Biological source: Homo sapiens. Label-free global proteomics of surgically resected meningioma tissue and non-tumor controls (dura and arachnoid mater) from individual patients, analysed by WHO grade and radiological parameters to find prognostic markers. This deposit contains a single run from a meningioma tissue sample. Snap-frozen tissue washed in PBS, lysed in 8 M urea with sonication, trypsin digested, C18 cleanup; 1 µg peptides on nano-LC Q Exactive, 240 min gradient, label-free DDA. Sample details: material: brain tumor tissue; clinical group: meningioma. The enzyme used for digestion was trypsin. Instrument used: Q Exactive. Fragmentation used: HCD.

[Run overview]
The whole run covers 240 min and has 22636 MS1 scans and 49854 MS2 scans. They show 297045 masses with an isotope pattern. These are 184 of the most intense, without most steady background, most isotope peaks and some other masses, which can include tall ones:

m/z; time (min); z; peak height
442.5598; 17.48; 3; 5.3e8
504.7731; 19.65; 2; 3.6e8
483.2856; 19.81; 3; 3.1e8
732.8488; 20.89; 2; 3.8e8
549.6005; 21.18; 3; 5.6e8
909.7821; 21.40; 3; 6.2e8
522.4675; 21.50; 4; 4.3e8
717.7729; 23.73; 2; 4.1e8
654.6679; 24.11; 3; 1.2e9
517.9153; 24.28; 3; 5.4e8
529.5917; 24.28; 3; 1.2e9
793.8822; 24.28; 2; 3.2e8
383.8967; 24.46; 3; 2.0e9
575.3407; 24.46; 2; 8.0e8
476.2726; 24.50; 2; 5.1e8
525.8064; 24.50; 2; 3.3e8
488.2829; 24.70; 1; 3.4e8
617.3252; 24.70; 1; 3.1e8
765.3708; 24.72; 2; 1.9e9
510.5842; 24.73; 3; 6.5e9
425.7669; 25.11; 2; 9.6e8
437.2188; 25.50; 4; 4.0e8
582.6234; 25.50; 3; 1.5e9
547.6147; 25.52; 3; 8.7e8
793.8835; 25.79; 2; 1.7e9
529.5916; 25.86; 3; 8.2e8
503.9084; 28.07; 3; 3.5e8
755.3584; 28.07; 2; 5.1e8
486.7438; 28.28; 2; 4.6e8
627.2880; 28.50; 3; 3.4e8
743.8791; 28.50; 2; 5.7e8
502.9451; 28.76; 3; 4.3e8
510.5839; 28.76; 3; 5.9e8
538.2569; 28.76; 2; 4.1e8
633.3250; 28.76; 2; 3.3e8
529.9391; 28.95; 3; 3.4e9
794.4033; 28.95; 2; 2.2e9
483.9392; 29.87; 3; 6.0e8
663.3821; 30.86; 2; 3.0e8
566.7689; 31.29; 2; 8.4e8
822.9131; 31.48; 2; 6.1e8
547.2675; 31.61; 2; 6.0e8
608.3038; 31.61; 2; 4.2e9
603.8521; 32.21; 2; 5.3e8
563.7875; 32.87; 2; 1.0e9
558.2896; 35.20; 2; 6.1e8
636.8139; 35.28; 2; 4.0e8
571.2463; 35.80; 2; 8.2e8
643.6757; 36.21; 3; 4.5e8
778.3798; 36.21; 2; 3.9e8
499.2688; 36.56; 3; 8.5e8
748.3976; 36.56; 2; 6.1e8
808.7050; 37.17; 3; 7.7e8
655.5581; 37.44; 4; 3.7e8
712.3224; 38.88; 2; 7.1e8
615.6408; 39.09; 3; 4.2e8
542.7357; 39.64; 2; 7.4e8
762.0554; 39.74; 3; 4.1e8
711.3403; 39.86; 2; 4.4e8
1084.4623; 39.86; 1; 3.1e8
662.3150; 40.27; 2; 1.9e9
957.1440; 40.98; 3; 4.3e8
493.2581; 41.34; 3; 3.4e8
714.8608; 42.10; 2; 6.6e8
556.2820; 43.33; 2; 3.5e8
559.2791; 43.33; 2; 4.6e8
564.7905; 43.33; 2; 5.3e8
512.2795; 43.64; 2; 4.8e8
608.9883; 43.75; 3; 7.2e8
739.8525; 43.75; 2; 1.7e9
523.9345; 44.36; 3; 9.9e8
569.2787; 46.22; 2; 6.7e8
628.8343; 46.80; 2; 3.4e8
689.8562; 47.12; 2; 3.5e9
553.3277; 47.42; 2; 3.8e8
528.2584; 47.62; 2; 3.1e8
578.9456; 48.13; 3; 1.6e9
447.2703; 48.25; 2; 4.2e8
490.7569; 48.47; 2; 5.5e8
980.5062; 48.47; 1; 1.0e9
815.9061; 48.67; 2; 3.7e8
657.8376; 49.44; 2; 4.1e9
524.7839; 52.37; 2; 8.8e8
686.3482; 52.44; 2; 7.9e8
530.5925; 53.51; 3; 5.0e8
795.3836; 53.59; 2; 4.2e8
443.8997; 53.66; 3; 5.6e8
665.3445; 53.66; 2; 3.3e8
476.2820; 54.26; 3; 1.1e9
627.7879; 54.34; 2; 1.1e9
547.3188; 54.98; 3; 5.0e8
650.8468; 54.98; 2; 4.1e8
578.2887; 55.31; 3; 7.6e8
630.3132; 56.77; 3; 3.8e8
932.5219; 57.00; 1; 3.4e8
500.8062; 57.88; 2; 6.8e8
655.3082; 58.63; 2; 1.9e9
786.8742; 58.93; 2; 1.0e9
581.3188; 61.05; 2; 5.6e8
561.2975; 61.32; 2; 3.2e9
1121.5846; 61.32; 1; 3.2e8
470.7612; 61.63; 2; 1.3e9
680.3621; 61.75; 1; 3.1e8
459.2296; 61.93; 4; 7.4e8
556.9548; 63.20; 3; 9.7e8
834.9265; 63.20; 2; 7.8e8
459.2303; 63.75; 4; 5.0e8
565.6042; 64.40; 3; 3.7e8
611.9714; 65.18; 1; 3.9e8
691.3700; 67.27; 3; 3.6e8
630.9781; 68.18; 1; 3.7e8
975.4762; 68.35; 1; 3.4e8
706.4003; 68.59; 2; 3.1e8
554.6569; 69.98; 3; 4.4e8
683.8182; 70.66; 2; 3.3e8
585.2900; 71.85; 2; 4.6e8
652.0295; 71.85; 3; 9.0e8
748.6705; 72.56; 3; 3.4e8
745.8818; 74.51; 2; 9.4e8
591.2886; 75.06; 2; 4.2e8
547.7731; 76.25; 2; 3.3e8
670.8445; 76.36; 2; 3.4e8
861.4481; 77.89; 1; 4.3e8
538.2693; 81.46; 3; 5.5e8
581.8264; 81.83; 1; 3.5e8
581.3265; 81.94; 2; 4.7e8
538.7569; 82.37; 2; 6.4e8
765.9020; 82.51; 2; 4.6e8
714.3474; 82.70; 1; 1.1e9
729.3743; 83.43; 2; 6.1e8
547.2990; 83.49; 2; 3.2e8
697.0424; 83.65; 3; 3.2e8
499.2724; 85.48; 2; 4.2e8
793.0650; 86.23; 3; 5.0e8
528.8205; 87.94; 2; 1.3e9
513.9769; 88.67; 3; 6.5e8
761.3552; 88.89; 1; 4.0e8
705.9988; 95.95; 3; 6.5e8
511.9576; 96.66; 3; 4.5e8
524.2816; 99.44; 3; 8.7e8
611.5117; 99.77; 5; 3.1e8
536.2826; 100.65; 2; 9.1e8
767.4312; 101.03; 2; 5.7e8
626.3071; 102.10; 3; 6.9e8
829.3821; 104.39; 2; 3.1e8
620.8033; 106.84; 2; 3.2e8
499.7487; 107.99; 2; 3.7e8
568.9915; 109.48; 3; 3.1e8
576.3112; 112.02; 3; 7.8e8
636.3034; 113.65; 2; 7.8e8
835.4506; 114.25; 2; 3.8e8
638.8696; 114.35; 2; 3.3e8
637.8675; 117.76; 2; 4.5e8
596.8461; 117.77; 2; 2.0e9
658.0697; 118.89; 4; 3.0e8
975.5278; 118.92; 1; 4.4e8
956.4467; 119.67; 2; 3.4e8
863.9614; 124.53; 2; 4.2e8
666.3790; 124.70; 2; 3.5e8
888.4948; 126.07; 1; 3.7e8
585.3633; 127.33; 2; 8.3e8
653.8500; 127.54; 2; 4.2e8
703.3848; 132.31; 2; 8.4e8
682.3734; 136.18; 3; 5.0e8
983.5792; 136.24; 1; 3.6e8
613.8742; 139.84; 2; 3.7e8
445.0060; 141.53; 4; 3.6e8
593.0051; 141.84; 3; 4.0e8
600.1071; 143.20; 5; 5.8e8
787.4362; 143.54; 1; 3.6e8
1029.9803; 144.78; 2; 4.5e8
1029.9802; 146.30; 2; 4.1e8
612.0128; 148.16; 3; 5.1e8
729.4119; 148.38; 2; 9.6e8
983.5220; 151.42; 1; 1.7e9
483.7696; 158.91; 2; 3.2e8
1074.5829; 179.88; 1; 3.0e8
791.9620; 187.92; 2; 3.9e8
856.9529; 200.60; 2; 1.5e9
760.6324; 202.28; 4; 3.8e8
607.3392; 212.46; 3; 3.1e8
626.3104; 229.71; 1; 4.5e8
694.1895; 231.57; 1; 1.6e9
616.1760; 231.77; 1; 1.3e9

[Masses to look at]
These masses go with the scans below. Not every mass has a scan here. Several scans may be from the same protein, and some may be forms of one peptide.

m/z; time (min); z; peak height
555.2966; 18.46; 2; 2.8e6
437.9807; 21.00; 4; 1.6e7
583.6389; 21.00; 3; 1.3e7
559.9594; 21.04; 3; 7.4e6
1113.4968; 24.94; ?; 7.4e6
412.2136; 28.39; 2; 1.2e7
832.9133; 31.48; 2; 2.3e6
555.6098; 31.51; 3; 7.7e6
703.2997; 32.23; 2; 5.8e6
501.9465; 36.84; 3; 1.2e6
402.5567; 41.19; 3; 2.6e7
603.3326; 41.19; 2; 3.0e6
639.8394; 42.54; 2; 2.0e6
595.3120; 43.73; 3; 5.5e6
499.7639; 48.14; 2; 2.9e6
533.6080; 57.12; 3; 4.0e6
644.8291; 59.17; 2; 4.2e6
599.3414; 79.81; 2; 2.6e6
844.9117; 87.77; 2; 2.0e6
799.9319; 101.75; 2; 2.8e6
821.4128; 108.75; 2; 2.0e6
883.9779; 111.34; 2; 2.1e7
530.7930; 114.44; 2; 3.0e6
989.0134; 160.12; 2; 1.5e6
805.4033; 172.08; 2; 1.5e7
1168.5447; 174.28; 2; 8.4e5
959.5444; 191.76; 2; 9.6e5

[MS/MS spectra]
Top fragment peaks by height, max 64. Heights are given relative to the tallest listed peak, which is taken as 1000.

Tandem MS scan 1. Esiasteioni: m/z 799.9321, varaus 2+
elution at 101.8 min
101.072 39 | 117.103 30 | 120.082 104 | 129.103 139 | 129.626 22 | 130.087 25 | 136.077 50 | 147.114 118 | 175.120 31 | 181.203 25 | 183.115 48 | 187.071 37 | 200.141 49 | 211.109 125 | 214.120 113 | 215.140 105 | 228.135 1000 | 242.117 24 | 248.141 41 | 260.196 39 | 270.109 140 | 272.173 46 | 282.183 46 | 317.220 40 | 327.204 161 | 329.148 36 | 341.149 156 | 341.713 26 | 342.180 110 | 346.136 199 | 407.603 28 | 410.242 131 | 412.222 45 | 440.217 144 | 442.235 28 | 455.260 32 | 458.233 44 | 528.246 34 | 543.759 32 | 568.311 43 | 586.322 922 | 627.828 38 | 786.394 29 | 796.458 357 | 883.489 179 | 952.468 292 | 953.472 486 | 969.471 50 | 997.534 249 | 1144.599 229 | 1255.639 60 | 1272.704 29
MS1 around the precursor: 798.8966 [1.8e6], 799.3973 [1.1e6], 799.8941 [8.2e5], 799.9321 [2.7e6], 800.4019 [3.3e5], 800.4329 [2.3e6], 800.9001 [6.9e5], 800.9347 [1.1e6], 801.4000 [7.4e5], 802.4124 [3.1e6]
Best candidate: LNVQFNSPLPGDAVK (near certain)
Labelled peaks:
ion	m/z
immonium Q	101.07
immonium F	120.08
y1-H2O	129.10
y1-NH3	130.09
y1	147.11
internal DA	187.07
a2	200.14
b2-NH3	211.11
internal NV	214.12
b2	228.14
internal PGD	270.11
y3	317.22
b3	327.20
internal PGDA	341.15
internal NVQ	342.18
internal NSPL	412.22
internal PGDAV	440.22
b4	455.26
y6-H2O	568.31
y6	586.32
y12-H2O^2	627.83
y8	796.46
y9	883.49
y10	997.53
y11	1144.60
y12-NH3	1255.64

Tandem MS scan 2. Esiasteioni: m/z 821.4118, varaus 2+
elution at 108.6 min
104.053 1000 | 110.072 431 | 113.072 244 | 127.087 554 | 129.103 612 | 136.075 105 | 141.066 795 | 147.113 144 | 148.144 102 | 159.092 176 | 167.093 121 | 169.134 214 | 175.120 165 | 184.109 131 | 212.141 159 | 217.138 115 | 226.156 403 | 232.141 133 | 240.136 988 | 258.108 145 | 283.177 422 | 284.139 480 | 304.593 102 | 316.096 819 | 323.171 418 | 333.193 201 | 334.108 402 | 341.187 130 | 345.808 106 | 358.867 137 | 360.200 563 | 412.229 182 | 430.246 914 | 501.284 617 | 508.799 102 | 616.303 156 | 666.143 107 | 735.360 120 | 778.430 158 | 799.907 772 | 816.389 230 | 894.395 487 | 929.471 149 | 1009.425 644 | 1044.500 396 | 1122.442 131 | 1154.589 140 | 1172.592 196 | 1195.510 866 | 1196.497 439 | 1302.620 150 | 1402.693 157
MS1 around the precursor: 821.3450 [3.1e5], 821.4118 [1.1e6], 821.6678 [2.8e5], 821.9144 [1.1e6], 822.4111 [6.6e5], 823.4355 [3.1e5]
Best candidate: [+43.0058]-PVTEKDLAEDAPWK (very likely)
Labelled peaks:
ion	m/z
a1	113.07
y1-H2O	129.10
b1	141.07
y1	147.11
immonium W	159.09
a2	212.14
b2	240.14
b3-H2O	323.17
y2	333.19
b3	341.19
y3	430.25
y4	501.28
y5	616.30
y7	816.39
y8	929.47
y9	1044.50
y10-H2O	1154.59
y10	1172.59
y12	1402.69

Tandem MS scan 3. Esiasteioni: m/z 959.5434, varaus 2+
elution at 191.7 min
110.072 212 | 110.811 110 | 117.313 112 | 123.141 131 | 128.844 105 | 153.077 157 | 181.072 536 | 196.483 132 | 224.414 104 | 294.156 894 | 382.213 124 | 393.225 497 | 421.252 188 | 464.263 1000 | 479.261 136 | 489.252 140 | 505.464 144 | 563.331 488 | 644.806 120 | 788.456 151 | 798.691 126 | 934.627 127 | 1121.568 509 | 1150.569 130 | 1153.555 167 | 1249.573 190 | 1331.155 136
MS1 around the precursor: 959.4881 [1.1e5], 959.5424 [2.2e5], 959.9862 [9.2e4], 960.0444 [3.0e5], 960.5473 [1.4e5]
Best candidate: [+43.0058]-HIVAVLPEIDPVLFQGK (toss-up)
Labelled peaks:
ion	m/z
immonium H	110.07
a1	153.08
b1	181.07
b2	294.16
b3	393.23
b4	464.26
y4	479.26
b5	563.33

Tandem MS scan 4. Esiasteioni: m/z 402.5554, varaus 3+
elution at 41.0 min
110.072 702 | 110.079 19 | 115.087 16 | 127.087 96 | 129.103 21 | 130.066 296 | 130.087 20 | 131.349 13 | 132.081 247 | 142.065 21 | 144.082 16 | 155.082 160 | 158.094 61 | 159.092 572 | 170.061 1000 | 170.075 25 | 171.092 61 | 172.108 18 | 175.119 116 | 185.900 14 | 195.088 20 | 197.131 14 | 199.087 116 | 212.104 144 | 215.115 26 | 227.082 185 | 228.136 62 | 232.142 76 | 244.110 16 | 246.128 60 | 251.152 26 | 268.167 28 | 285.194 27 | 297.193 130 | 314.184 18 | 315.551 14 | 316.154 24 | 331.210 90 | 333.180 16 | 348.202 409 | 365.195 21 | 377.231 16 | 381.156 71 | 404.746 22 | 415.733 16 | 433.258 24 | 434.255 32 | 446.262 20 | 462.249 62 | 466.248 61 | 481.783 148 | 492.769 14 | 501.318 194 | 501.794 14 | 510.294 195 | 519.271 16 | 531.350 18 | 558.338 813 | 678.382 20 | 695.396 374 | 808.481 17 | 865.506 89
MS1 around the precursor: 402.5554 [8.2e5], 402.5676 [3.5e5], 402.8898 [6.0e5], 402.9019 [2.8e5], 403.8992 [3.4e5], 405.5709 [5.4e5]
Best candidate: WGPGLHGGIVGR (near certain)
Labelled peaks:
ion	m/z
immonium H	110.07
internal GP-CO	127.09
internal GP	155.08
y1-NH3	158.09
immonium W	159.09
y1	175.12
internal HG	195.09
internal GPG	212.10
y2-NH3	215.12
internal GGI	228.14
y2	232.14
b2	244.11
internal LH	251.15
internal PGL	268.17
y3-NH3	314.18
y3	331.21
y7^2	348.20
internal GLHG	365.20
y8^2	404.75
y9^2	433.26
internal PGLHG	462.25
y10^2	481.78
y5	501.32
y11^2	510.29
internal PGLHGG	519.27
y6	558.34
y7	695.40
y8	808.48
y9	865.51

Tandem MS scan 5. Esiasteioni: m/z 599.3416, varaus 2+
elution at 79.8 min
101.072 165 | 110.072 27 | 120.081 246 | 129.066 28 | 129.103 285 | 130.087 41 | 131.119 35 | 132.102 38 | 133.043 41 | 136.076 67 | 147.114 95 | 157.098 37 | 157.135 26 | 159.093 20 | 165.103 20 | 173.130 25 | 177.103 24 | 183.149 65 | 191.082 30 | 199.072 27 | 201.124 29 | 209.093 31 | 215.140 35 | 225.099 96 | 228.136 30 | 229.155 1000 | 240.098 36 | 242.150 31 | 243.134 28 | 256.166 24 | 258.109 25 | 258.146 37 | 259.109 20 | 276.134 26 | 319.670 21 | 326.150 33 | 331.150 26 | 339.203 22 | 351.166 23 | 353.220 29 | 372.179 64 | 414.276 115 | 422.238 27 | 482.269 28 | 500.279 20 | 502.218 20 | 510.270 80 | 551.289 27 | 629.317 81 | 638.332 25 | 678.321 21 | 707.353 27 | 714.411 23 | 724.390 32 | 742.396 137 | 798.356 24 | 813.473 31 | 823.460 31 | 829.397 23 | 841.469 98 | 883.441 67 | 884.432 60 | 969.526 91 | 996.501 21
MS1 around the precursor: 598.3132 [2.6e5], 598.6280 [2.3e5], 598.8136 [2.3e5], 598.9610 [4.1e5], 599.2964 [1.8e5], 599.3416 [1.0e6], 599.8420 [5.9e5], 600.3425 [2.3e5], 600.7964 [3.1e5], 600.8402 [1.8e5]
Best candidate: KELEEIVQPI (near certain)
Labelled peaks:
ion	m/z
immonium Q	101.07
y1	132.10
y2	229.16
b2	258.15
y3-H2O	339.20
b3-H2O	353.22
internal ELE	372.18
b4	500.28
b5	629.32
b6-H2O	724.39
b6	742.40
a7	813.47
b7-H2O	823.46
b7	841.47
b8	969.53

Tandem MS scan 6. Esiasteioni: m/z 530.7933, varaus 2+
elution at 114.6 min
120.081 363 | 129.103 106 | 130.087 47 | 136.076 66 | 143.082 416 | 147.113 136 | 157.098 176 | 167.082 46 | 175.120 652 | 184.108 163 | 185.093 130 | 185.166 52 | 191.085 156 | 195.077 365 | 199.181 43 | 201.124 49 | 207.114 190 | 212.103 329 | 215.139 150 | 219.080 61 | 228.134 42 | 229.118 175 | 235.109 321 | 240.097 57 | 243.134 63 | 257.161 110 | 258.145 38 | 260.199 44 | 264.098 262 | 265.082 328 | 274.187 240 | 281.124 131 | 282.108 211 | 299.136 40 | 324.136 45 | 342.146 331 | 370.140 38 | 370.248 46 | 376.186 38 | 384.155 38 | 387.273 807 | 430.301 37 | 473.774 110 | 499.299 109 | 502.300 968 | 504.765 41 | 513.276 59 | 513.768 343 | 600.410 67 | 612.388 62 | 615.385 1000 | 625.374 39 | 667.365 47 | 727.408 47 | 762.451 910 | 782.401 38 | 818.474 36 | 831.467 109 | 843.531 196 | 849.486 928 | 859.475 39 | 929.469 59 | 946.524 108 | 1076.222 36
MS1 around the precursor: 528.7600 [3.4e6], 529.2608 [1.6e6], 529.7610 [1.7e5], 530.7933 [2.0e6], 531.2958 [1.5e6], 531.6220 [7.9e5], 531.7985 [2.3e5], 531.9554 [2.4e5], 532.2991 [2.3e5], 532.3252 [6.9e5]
Best candidate: NPSFLDLVR (near certain)
Labelled peaks:
ion	m/z
immonium F	120.08
internal PS-CO	157.10
internal PS-H2O	167.08
y1	175.12
a2	184.11
internal PS	185.09
b2-NH3	195.08
internal LD-CO	201.12
internal SF-CO	207.11
b2	212.10
internal LD	229.12
internal SF	235.11
y2-NH3	257.16
y2	274.19
b3-H2O	281.12
b3-NH3	282.11
b3	299.14
y3-NH3	370.25
internal FLD	376.19
y3	387.27
y8^2	473.77
y4	502.30
y5	615.39
y6	762.45
y7-H2O	831.47
y7	849.49

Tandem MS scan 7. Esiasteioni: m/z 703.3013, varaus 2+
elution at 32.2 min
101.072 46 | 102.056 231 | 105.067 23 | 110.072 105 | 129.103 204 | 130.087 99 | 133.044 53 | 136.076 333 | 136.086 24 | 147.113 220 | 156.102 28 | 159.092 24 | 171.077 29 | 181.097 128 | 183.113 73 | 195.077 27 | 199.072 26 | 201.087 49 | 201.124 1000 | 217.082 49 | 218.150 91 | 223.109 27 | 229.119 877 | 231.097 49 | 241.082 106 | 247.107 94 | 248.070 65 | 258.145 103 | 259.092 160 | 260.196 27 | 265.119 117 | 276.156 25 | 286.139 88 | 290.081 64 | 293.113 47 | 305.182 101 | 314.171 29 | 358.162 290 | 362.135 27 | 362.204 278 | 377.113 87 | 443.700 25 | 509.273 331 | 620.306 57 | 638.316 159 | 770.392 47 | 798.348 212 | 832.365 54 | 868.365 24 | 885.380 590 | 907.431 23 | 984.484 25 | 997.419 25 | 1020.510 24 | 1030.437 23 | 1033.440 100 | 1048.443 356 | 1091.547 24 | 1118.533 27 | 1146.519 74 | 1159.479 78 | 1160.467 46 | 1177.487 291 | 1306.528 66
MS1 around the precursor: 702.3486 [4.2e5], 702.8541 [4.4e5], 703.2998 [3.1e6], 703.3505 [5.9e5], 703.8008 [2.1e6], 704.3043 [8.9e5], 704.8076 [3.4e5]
Best candidate: VEEYSC[+57.0215]EFGSAK (near certain)
Labelled peaks:
ion	m/z
immonium E	102.06
y1-H2O	129.10
y1-NH3	130.09
immonium C(cam)	133.04
immonium Y	136.08
y1	147.11
a2	201.12
y2	218.15
b2	229.12
internal EE-CO	231.10
internal EE-H2O	241.08
internal SC[+57.0215]	248.07
internal EE	259.09
internal EY-CO	265.12
internal C[+57.0215]E	290.08
internal EY	293.11
y3	305.18
b3	358.16
y4	362.20
internal SC[+57.0215]E	377.11
y5	509.27
y6-H2O	620.31
y6	638.32
y7	798.35
y8	885.38
y9-H2O	1030.44
y9	1048.44
y10-H2O	1159.48
y10-NH3	1160.47
y10	1177.49
y11	1306.53

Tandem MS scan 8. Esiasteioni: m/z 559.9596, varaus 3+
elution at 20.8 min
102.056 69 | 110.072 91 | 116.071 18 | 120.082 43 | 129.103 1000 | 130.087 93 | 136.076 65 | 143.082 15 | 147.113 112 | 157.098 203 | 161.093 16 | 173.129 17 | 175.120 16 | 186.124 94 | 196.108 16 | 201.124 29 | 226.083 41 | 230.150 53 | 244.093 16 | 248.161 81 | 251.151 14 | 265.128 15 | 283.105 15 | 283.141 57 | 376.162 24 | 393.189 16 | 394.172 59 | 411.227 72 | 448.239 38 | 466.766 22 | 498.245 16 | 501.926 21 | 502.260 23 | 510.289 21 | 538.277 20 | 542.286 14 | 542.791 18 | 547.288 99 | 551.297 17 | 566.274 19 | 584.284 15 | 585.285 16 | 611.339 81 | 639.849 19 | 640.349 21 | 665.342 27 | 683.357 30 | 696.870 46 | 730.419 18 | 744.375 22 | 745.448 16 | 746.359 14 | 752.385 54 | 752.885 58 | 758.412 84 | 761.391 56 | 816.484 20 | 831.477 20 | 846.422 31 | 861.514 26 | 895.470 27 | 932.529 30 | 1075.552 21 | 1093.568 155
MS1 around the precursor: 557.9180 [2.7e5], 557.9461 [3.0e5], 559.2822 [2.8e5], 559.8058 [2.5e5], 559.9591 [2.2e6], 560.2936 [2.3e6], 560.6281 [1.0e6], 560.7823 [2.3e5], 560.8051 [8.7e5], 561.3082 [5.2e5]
Best candidate: GVENGKPTHFTVYTK (near certain)
Labelled peaks:
ion	m/z
immonium E	102.06
immonium H	110.07
y2-NH3^2	116.07
immonium F	120.08
a2	129.10
y1-NH3	130.09
immonium Y	136.08
y1	147.11
b2	157.10
internal TV-CO	173.13
internal GK	186.12
internal TV	201.12
internal EN-H2O	226.08
y2-H2O	230.15
internal EN	244.09
y2	248.16
y3	411.23
y7^2	448.24
y4	510.29
y9^2	547.29
internal PTHFT	584.28
y5	611.34
y11^2	639.85
y11^2 iso1	640.35
internal PTHFTV	683.36
y12^2	696.87
y13-H2O^2	752.39
y13-NH3^2	752.89
y6	758.41
y13^2	761.39
y7	895.47
y9-H2O	1075.55
y9	1093.57

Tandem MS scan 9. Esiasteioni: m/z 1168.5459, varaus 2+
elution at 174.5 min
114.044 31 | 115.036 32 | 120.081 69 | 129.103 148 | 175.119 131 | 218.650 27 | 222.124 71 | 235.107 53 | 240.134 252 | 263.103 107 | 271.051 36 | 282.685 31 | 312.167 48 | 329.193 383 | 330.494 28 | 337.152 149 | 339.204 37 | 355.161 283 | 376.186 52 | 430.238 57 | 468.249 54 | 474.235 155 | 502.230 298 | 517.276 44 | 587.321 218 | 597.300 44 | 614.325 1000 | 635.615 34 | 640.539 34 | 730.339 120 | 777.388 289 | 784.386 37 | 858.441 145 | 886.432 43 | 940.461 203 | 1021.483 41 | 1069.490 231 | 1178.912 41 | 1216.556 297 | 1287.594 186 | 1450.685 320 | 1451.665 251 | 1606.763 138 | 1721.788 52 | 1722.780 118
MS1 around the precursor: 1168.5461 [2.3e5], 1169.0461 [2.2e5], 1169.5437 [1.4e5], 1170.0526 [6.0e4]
Best candidate: [-17.0265]-QKDFLDGVYAFEYYPSTPGR (near certain)
Labelled peaks:
ion	m/z
immonium F	120.08
y1	175.12
b2-H2O	222.12
internal YA	235.11
b2	240.13
internal DF	263.10
y3-NH3	312.17
y3	329.19
b3-H2O	337.15
b3	355.16
internal DFL	376.19
y4	430.24
a4	474.24
b4	502.23
y5	517.28
b5-H2O	597.30
y6	614.33
b6	730.34
y7	777.39
a8	858.44
b8	886.43
y8	940.46
y9	1069.49
y10	1216.56
y11	1287.59
y12	1450.69
y14	1606.76
y15	1721.79
b14	1722.78

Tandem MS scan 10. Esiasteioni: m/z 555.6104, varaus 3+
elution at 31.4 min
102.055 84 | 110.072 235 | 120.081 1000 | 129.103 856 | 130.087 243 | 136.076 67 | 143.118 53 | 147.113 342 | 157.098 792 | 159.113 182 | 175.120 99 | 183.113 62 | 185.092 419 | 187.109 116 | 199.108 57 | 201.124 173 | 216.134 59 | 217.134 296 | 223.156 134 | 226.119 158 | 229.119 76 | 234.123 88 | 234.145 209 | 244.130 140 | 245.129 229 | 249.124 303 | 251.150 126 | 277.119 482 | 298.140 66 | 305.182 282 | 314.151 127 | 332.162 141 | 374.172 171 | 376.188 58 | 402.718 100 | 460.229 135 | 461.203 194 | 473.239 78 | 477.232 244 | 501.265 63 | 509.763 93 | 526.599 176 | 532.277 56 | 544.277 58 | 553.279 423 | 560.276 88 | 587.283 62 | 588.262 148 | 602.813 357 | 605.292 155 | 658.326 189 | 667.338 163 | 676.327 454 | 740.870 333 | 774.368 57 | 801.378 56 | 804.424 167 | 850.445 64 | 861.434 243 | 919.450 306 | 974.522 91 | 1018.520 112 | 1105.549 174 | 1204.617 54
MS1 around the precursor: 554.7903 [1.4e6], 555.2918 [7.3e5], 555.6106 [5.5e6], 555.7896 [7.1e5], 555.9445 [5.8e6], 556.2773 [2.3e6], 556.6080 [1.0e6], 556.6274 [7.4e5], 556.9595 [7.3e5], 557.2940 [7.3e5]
Best candidate: SPFEVSVDKAQGDASK (near certain)
Labelled peaks:
ion	m/z
immonium E	102.06
immonium F	120.08
y1-H2O	129.10
y1-NH3	130.09
y1	147.11
a2	157.10
internal VS-CO	159.11
b2	185.09
internal VS	187.11
internal EV-CO	201.12
y2-H2O	216.13
internal PF-CO	217.13
internal EV	229.12
y2	234.15
internal DK	244.13
internal PF	245.13
internal FE-CO	249.12
internal FE	277.12
y3	305.18
b3-H2O	314.15
b3	332.16
internal PFE	374.17
internal FEV	376.19
y8^2	402.72
y9^2	460.23
b4	461.20
internal PFEV	473.24
y5	477.23
y10^2	509.76
y15^3	526.60
a5	532.28
y11-H2O^2	544.28
y11^2	553.28
b5	560.28
y6-H2O	587.28
y6-NH3	588.26
y12^2	602.81
y6	605.29
y13^2	667.34
y7	676.33
y14^2	740.87
y8	804.42
y9	919.45
y10	1018.52
y11	1105.55
y12	1204.62

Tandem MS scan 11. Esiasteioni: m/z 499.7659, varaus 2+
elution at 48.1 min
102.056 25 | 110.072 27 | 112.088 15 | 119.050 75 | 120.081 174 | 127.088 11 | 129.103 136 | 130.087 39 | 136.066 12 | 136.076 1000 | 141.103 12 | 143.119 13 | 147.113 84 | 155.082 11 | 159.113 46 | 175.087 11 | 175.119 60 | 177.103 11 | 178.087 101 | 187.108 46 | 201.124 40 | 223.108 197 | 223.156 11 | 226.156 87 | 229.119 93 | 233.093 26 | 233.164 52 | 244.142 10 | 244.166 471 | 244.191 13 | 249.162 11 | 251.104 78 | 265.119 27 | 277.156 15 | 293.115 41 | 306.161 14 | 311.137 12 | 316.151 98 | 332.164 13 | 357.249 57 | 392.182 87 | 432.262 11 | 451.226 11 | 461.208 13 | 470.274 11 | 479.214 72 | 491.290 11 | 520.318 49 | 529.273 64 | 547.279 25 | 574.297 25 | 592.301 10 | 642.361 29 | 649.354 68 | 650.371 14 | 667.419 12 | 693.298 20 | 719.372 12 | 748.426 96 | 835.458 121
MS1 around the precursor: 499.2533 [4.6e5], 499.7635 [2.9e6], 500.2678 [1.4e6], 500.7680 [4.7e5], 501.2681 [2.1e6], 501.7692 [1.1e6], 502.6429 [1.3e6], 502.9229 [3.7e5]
Best candidate: YSVEYLPK (near certain)
Labelled peaks:
ion	m/z
immonium E	102.06
y1-H2O	129.10
y1-NH3	130.09
immonium Y	136.08
y1	147.11
internal SV-CO	159.11
internal SV	187.11
internal VE-CO	201.12
a2	223.11
y2-H2O	226.16
internal VE	229.12
b2-H2O	233.09
y2	244.17
internal YL-CO	249.16
b2	251.10
internal EY-CO	265.12
internal YL	277.16
internal EY	293.12
internal SVE	316.15
b3-H2O	332.16
y3	357.25
internal VEY	392.18
b4-H2O	461.21
b4	479.21
y4	520.32
y5	649.35
y6	748.43
y7	835.46

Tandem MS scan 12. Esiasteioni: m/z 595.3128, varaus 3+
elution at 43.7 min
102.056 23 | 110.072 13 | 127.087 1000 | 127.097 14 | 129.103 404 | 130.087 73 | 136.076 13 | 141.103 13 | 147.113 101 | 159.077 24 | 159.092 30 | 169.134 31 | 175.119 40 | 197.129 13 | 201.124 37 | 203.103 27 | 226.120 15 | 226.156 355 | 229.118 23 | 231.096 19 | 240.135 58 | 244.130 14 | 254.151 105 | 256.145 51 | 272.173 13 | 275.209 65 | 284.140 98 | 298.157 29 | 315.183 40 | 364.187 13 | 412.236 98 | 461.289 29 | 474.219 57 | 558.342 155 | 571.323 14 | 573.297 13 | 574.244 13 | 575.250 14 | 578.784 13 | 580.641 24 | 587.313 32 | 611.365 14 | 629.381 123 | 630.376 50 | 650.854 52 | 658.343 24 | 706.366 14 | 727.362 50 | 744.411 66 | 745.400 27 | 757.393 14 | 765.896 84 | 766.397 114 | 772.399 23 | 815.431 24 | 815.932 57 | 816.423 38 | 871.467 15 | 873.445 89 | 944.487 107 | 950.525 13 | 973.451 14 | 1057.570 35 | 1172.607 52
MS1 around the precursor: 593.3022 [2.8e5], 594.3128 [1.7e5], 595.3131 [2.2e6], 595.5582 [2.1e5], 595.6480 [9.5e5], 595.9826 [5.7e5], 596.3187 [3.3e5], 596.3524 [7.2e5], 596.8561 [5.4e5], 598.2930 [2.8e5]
Best candidate: [+57.0215]-PVTEKDLAEDAPWKK (very likely)
Labelled peaks:
ion	m/z
immonium E	102.06
a1	127.09
y1-H2O	129.10
y1-NH3	130.09
y1	147.11
immonium W	159.09
internal VT	201.12
internal TE-CO	203.10
a2	226.16
internal DL	229.12
internal TE	231.10
internal KD	244.13
b2	254.15
internal PW-CO	256.15
y2	275.21
internal PW	284.14
b5-NH3^2	298.16
internal WK	315.18
b6^2	364.19
internal PWK	412.24
y3	461.29
internal TEKD	474.22
y4	558.34
y5	629.38
y11^2	650.85
y12-H2O^2	706.37
b6	727.36
y6	744.41
y13^2	765.90
y13^2 iso1	766.40
y14^2	815.43
y7	873.45
y8	944.49
y9	1057.57
y10	1172.61

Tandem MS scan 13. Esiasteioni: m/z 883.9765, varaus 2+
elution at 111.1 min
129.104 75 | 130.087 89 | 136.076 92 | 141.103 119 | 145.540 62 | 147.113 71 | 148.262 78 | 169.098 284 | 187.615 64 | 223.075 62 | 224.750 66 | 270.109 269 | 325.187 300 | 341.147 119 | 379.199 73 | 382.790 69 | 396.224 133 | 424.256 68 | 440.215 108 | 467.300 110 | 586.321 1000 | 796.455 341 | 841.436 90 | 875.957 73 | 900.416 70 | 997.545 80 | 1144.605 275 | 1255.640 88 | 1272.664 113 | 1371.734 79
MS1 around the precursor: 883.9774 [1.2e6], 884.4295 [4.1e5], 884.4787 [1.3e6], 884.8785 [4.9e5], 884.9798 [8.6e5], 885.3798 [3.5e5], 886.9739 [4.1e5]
Relative to scan 1, this peptide measures about 168.09 Da heavier. The peaks in common include scan 1's y1, y6, y8, y10 and y11. Shifted by that mass: that scan's b2 to 396.22 (b4 here).
Best candidate: APLNVQFNSPLPGDAVK (near certain)
Labelled peaks:
ion	m/z
y1-H2O	129.10
y1-NH3	130.09
a2	141.10
y1	147.11
b2	169.10
internal PGD	270.11
internal PLN	325.19
internal PGDA	341.15
b4-NH3	379.20
b4	396.22
internal PLNV	424.26
internal PGDAV	440.22
y6	586.32
y8	796.46
y10	997.55
y11	1144.61
y12-NH3	1255.64
y12	1272.66
y13	1371.73

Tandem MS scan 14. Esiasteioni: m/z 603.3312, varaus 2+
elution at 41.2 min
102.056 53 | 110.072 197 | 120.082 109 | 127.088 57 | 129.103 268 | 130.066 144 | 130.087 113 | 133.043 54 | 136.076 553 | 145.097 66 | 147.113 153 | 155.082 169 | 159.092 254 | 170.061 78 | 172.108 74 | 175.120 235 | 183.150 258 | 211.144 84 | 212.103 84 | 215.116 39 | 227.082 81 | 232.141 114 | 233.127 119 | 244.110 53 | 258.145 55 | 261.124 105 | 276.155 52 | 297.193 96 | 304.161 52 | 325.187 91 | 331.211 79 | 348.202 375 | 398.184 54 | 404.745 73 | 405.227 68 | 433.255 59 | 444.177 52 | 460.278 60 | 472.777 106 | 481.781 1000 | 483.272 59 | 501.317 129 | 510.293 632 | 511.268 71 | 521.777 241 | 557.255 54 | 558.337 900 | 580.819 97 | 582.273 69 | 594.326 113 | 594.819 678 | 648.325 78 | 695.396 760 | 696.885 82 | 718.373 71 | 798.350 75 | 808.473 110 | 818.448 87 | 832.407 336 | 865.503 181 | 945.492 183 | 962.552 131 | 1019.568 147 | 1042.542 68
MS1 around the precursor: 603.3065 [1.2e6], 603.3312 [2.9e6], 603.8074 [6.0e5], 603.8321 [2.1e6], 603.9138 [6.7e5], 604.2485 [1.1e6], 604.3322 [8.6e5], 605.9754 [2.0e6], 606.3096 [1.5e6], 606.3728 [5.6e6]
Same neutral mass as scan 4, in a different charge state and at about the same time. Recurring here: that scan's y7, y7^2, y8, y8^2, y9, y9^2, y10^2 and y11^2.
Best candidate: WGPGLHGGIVGR (near certain)
Labelled peaks:
ion	m/z
immonium H	110.07
internal GP-CO	127.09
internal GP	155.08
immonium W	159.09
y1	175.12
internal GPG	212.10
y2-NH3	215.12
y2	232.14
b2	244.11
internal GPGL	325.19
y3	331.21
y7^2	348.20
b4	398.18
y8^2	404.75
internal PGLH	405.23
y9^2	433.26
y10^2	481.78
a5	483.27
y5	501.32
y11^2	510.29
b5	511.27
y6	558.34
prec-H2O^2	594.33
prec-NH3^2	594.82
b6	648.33
y7	695.40
y8	808.47
y9	865.50
y10	962.55
y11	1019.57

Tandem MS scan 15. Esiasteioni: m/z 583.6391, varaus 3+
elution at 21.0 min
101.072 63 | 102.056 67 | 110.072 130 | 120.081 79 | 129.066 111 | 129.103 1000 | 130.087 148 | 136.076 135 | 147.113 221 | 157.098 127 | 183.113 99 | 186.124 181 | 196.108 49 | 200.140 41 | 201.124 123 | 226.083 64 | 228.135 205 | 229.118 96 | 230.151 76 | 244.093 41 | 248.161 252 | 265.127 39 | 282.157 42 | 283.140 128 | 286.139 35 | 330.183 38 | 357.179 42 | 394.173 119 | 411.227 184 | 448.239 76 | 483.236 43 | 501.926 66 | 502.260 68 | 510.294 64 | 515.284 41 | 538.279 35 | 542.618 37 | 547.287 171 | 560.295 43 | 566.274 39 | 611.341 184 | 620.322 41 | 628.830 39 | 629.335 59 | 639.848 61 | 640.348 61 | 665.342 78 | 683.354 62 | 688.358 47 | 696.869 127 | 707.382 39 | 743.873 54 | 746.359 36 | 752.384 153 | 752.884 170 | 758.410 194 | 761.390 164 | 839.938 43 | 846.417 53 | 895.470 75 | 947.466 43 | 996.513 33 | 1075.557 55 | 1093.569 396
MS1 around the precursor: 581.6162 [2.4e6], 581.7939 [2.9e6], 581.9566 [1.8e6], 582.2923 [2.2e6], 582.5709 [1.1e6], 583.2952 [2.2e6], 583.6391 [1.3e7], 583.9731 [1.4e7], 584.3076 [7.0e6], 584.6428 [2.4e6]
Against scan 8, the neutral mass is about 71.04 Da heavier. Shared peaks include scan 8's y6, y7, y7^2, y9, y9^2, y11^2, y12^2 and y13^2. Moved by the same mass: that scan's b2 to 228.14 (b3 here).
Best candidate: AGVENGKPTHFTVYTK (near certain)
Labelled peaks:
ion	m/z
a2	101.07
immonium E	102.06
immonium H	110.07
immonium F	120.08
b2	129.07
y1-H2O	129.10
y1-NH3	130.09
immonium Y	136.08
y1	147.11
internal GV	157.10
internal TV-H2O	183.11
internal GK	186.12
a3	200.14
internal TV	201.12
internal EN-H2O	226.08
b3	228.14
internal VE	229.12
y2-H2O	230.15
internal EN	244.09
y2	248.16
internal GVE	286.14
b4	357.18
y3	411.23
y7^2	448.24
internal PTHF	483.24
y4	510.29
y9-H2O^2	538.28
y9^2	547.29
y5	611.34
y11^2	639.85
y11^2 iso1	640.35
internal PTHFTV	683.35
y12-NH3^2	688.36
y12^2	696.87
y13-H2O^2	752.38
y13-NH3^2	752.88
y6	758.41
y13^2	761.39
y7	895.47
y8	996.51
y9-H2O	1075.56
y9	1093.57

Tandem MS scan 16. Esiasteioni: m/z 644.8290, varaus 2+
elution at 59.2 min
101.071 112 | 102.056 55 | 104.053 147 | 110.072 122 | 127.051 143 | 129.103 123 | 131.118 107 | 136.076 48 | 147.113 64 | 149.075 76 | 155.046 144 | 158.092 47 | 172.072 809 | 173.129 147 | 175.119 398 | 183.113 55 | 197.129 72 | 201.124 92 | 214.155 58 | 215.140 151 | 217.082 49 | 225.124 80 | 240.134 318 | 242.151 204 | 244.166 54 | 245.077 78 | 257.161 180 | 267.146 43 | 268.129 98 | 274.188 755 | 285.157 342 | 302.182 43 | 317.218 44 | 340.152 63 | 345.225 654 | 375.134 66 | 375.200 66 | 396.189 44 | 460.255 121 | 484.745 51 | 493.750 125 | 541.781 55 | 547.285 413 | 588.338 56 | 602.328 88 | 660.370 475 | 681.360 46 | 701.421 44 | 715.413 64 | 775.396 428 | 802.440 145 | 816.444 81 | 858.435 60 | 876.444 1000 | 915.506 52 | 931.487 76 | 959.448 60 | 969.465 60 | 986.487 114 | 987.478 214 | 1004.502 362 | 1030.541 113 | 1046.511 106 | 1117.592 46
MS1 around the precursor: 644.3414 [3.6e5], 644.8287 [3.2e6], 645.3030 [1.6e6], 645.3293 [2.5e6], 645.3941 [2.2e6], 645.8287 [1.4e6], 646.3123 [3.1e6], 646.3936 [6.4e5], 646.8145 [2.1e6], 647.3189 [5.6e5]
Best candidate: GNLQTDLSDGLR (near certain)
Labelled peaks:
ion	m/z
immonium Q	101.07
b2-NH3	155.05
y1-NH3	158.09
b2	172.07
internal LS-CO	173.13
y1	175.12
internal LS-H2O	183.11
internal LS	201.12
internal LQ-CO	214.16
internal TD	217.08
internal LQ	242.15
a3	257.16
b3-H2O	267.15
b3-NH3	268.13
b3	285.16
y3	345.23
b4-NH3	396.19
y4	460.26
y9-H2O^2	493.75
y5	547.29
y6	660.37
y7	775.40
y8-H2O	858.44
y8	876.44
y9-H2O	986.49
y9-NH3	987.48
y9	1004.50
y10	1117.59

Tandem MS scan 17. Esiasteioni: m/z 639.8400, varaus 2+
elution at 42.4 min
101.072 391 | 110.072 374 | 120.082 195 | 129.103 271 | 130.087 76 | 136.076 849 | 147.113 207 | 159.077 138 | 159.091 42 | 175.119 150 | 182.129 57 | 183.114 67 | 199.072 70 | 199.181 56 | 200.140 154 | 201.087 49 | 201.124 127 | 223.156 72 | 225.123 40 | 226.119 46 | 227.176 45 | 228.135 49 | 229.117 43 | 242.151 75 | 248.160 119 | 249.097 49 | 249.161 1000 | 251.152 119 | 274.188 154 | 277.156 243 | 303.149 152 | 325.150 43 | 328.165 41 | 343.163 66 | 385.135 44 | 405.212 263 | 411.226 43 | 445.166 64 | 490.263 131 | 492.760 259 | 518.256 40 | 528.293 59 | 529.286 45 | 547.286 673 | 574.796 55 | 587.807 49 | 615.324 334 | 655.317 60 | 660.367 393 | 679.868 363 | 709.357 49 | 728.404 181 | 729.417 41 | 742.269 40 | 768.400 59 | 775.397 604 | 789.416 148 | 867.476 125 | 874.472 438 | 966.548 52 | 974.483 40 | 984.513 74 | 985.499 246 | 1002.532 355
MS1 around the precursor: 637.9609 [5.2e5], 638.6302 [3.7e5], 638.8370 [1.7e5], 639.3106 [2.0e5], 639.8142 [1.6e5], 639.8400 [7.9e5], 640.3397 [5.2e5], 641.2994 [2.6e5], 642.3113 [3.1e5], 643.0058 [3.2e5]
Best candidate: YIQVDIGGGQTK (near certain)
Labelled peaks:
ion	m/z
immonium Q	101.07
y1-H2O	129.10
y1-NH3	130.09
immonium Y	136.08
y1	147.11
internal QV-CO	200.14
internal DI-CO	201.12
internal QV	228.14
internal DI	229.12
internal IQ	242.15
y2	248.16
a2	249.16
b2	277.16
internal QVD	343.16
b3	405.21
y5	490.26
y10-H2O^2	492.76
y6	547.29
y7	660.37
y8	775.40
b7	789.42
y9	874.47
y10-H2O	984.51
y10-NH3	985.50
y10	1002.53

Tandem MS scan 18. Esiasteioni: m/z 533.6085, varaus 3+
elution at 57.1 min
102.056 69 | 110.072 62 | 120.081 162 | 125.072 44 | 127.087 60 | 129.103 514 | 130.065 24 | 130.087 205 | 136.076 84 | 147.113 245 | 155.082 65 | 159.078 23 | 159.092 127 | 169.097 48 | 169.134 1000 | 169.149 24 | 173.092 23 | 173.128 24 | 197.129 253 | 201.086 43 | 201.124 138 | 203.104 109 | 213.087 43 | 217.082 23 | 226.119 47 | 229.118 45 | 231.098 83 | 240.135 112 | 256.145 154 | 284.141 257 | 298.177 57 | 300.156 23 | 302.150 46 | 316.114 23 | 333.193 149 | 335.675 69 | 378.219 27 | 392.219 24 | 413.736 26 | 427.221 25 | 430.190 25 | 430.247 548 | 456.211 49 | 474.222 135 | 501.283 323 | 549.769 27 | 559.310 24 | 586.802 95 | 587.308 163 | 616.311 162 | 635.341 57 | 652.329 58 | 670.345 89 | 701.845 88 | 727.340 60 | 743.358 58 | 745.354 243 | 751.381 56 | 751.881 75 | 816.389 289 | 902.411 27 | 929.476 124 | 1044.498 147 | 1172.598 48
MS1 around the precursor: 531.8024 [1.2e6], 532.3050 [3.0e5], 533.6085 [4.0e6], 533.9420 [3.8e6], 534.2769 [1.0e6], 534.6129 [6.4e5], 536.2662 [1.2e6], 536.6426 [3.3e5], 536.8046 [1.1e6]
Against scan 2, this peptide measures about 43.01 Da lighter. The peaks in common include that scan's y2, y3, y4, y5, y7, y8, y9 and y10. Shifted by that mass: scan 2's b2 to 197.13, b3 to 298.18.
Best candidate: PVTEKDLAEDAPWK (near certain)
Labelled peaks:
ion	m/z
immonium E	102.06
y1-H2O	129.10
y1-NH3	130.09
y1	147.11
immonium W	159.09
internal AP	169.10
a2	169.13
internal AE-CO	173.09
internal VT-CO	173.13
b2	197.13
internal AE	201.09
internal VT	201.12
internal TE-CO	203.10
internal TE-H2O	213.09
internal DL	229.12
internal TE	231.10
internal PW-CO	256.15
internal PW	284.14
b3	298.18
internal DLA	300.16
internal AED	316.11
y2	333.19
b6^2	335.68
b7^2	392.22
b4	427.22
y3	430.25
internal TEKD	474.22
y4	501.28
b10^2	549.77
y10^2	586.80
y5	616.31
b6-H2O	652.33
b6	670.35
y12^2	701.85
y6-H2O	727.34
y6	745.35
y13^2	751.38
y13^2 iso1	751.88
y7	816.39
y8	929.48
y9	1044.50
y10	1172.60

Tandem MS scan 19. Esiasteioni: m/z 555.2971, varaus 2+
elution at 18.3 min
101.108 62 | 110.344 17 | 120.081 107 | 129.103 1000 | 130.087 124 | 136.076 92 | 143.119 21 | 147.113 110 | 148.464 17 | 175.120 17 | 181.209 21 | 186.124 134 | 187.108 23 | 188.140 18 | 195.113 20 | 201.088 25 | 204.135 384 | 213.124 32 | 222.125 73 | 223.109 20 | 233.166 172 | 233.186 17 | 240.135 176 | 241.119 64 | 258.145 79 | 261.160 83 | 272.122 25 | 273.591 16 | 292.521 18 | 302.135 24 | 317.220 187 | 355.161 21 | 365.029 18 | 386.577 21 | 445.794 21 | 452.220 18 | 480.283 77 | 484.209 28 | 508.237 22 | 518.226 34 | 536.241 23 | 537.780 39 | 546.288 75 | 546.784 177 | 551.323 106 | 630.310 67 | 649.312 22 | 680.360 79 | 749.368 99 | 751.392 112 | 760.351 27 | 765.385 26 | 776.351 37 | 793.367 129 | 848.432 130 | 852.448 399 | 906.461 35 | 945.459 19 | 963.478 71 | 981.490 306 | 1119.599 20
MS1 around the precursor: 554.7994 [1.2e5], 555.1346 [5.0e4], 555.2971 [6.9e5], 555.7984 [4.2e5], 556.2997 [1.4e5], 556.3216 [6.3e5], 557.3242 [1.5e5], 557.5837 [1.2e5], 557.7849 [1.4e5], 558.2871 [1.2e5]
Best candidate: KETAEAYLGK (near certain)
Labelled peaks:
ion	m/z
a1	101.11
y1-H2O	129.10
y1-NH3	130.09
immonium Y	136.08
y1	147.11
y2-H2O	186.12
y2-NH3	187.11
internal AE	201.09
y2	204.14
b2-H2O	240.14
b2-NH3	241.12
b2	258.15
internal AEA	272.12
internal ETA	302.14
y3	317.22
y4	480.28
prec-H2O^2	546.29
prec-NH3^2	546.78
y5	551.32
b6	630.31
y6	680.36
y7	751.39
a7	765.39
b7-NH3	776.35
b7	793.37
y8	852.45
b8	906.46
b9-H2O	945.46
b9	963.48
y9	981.49

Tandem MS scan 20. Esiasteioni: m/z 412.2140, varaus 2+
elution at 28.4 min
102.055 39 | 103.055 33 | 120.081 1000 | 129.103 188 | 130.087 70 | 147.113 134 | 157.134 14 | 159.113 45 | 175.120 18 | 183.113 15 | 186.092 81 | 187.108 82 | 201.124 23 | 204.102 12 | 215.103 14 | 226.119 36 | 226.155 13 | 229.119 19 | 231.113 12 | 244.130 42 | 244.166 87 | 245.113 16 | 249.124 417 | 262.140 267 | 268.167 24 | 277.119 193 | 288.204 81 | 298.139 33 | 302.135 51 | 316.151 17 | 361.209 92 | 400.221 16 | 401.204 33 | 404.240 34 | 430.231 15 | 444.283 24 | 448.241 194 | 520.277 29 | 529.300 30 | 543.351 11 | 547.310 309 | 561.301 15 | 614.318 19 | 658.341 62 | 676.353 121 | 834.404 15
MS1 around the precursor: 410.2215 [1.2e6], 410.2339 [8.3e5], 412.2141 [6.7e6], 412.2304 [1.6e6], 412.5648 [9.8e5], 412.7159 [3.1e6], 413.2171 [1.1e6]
Best candidate: FEVSVDK (near certain)
Labelled peaks:
ion	m/z
immonium E	102.06
immonium F	120.08
y1-H2O	129.10
y1-NH3	130.09
y1	147.11
internal VS-CO	159.11
internal VS	187.11
internal EV-CO	201.12
internal VD	215.10
internal EV	229.12
y2-H2O	244.13
y2-NH3	245.11
a2	249.12
y2	262.14
b2	277.12
internal EVS-H2O	298.14
internal SVD	302.14
internal EVS	316.15
y3	361.21
internal VSVD	401.20
y4-H2O	430.23
y4	448.24
y5-H2O	529.30
y5	547.31
y6-H2O	658.34
y6	676.35

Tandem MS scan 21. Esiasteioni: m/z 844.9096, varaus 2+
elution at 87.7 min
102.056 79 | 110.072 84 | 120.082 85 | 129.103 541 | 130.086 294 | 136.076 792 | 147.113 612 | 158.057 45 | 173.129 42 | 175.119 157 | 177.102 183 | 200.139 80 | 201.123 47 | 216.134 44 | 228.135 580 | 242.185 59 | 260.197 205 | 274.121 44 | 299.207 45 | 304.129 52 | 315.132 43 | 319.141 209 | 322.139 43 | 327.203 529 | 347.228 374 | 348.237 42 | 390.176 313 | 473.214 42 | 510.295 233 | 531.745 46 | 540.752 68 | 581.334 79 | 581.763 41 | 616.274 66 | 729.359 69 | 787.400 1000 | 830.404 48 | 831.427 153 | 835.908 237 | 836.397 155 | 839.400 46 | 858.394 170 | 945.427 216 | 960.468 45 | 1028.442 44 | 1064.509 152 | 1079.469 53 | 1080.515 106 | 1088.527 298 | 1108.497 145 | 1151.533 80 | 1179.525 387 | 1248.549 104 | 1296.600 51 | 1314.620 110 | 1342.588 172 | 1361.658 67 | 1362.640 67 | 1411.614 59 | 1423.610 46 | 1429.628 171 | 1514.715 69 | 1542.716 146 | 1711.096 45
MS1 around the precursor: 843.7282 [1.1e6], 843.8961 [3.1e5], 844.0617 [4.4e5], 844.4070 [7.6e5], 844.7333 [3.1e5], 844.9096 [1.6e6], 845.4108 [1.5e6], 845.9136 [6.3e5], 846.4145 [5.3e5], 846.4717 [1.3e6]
Best candidate: DTRNELESYAYSLK (near certain)
Labelled peaks:
ion	m/z
immonium E	102.06
y1-H2O	129.10
y1-NH3	130.09
immonium Y	136.08
y1	147.11
internal SL-CO	173.13
internal SL	201.12
y2-H2O	242.19
y2	260.20
internal SYA-H2O	304.13
internal SYA	322.14
y3	347.23
b8^2	473.21
y4	510.30
y5	581.33
b10-NH3^2	581.76
b5	616.27
b6	729.36
y13^2	787.40
a7	830.40
y7	831.43
prec-H2O^2	835.91
prec-NH3^2	836.40
b7	858.39
b8	945.43
y8	960.47
b9	1108.50
a10	1151.53
b10	1179.53
b11	1342.59
b12-H2O	1411.61
b12	1429.63
a13	1514.72
b13	1542.72

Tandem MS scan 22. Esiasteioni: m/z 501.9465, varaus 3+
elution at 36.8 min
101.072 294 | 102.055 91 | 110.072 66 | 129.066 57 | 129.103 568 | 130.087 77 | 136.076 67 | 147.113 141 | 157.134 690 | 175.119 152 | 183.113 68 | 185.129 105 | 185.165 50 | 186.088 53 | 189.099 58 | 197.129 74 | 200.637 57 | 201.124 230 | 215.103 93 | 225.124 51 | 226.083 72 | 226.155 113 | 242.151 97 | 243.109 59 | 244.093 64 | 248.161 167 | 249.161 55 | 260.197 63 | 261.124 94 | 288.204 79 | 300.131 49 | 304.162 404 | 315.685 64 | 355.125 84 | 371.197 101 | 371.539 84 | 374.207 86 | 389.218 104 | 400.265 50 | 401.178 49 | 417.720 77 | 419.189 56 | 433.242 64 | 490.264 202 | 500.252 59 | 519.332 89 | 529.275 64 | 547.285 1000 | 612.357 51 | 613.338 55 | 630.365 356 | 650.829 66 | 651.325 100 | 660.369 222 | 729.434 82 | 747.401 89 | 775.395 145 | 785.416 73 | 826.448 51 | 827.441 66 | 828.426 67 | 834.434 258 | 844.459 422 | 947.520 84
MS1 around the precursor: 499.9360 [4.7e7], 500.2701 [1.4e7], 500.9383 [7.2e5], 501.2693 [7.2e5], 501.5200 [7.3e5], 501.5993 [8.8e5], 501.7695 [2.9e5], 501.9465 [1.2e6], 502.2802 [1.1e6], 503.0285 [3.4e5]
Against scan 17, the neutral mass is about 225.15 Da heavier. Recurring here: that scan's y1, y2, y5, y6, y7 and y8. Moved by the same mass: scan 17's b3 to 630.37 (b5 here).
Best candidate: KPYIQVDIGGGQTK (near certain)
Labelled peaks:
ion	m/z
immonium Q	101.07
y1-H2O	129.10
y1-NH3	130.09
immonium Y	136.08
y1	147.11
internal GQ	186.09
internal VD	215.10
b2	226.16
internal IQ	242.15
internal GGQ	243.11
y2	248.16
internal PY	261.12
internal GGGQ	300.13
b5^2	315.69
internal PYI	374.21
b3	389.22
y4	433.24
y5	490.26
y6-H2O	529.28
y6	547.29
b5-H2O	612.36
b5-NH3	613.34
b5	630.37
y7	660.37
b6	729.43
y8	775.40
b7-H2O	826.45
b7	844.46

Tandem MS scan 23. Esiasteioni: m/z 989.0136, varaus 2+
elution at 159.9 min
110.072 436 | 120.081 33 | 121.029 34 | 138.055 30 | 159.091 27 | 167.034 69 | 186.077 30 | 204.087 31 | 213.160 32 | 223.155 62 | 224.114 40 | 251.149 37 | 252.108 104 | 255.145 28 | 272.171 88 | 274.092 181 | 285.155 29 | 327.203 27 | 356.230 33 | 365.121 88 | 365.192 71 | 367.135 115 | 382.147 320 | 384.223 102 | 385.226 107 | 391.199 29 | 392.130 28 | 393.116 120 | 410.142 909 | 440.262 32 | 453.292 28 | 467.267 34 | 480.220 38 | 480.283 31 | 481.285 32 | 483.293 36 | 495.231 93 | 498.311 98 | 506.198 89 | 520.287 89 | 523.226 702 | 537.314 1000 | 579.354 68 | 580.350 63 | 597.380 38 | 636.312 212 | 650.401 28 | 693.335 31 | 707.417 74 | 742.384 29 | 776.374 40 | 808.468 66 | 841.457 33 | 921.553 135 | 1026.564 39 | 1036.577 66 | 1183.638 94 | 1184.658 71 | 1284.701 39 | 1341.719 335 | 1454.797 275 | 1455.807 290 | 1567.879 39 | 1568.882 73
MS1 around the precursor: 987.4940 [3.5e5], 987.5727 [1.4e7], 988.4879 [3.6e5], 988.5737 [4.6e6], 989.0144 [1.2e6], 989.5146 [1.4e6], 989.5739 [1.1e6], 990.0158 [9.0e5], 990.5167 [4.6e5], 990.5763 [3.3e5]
Best candidate: [+43.0058]-DNHLLGTFDLTGIPPAPR (very likely)
Labelled peaks:
ion	m/z
immonium H	110.07
immonium F	120.08
internal HL-CO	223.16
internal NH-CO	224.11
internal HL	251.15
internal NH	252.11
y2-NH3	255.15
y2	272.17
internal NHL	365.19
a3	382.15
b3-H2O	392.13
b3-NH3	393.12
b3	410.14
y4	440.26
a4	495.23
b4-NH3	506.20
y5-NH3	520.29
b4	523.23
y5	537.31
b5	636.31
y6	650.40
b6	693.34
y7	707.42
b7-H2O	776.37
y8	808.47
y9	921.55
y10	1036.58
y11	1183.64
y12	1284.70
y13	1341.72
y14	1454.80
y14 iso1	1455.81
y15	1567.88
y15 iso1	1568.88

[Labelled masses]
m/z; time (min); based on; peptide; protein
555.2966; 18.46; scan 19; KETAEAYLGK; HSPA5
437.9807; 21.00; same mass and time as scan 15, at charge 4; AGVENGKPTHFTVYTK; FLNB
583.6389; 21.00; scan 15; AGVENGKPTHFTVYTK; FLNB
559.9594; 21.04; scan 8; GVENGKPTHFTVYTK; FLNB
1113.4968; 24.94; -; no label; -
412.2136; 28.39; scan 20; FEVSVDK; FLNB
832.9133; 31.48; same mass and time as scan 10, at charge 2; SPFEVSVDKAQGDASK; FLNB
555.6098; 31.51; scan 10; SPFEVSVDKAQGDASK; FLNB
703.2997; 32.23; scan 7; VEEYSC[+57.0215]EFGSAK; SLC25A3
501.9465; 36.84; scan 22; KPYIQVDIGGGQTK; HSPA5
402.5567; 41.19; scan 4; WGPGLHGGIVGR; FLNB
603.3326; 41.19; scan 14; WGPGLHGGIVGR; FLNB
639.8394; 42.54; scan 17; YIQVDIGGGQTK; HSPA5
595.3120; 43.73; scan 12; [+57.0215]-PVTEKDLAEDAPWKK; FLNB
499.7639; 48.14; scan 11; YSVEYLPK; FLNB
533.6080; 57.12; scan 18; PVTEKDLAEDAPWK; FLNB
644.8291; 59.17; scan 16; GNLQTDLSDGLR; FLNB
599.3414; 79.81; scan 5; KELEEIVQPI; HSPA5
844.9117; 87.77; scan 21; DTRNELESYAYSLK; HSPA5
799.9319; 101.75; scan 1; LNVQFNSPLPGDAVK; FLNB
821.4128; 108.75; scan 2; [+43.0058]-PVTEKDLAEDAPWK; FLNB
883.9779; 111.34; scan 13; APLNVQFNSPLPGDAVK; FLNB
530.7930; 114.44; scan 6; NPSFLDLVR; SLC22A3 (or a close relative)
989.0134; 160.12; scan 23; [+43.0058]-DNHLLGTFDLTGIPPAPR; HSPA5
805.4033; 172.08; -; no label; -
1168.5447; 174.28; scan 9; [-17.0265]-QKDFLDGVYAFEYYPSTPGR; FLNB
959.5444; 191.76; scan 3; [+43.0058]-HIVAVLPEIDPVLFQGK (only a guess); NAGK, if the peptide is right

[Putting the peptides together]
- Scans 1, 2, 4, 8, 9, 10, 11, 12, 13, 14, 15, 16, 18 and 20: 12 peptides of Filamin-B (FLNB, O75369). These scans cover residues 2-16, 38-49, 315-322, 341-356, 503-522, 555-566, 858-873 and 878-894 of its 2602 residues.
- Scans 5, 17, 19, 21, 22 and 23: 6 peptides of Endoplasmic reticulum chaperone BiP (HSPA5, P11021). These scans cover residues 125-138, 154-163, 475-492, 560-573 and 621-630 of its 654 residues.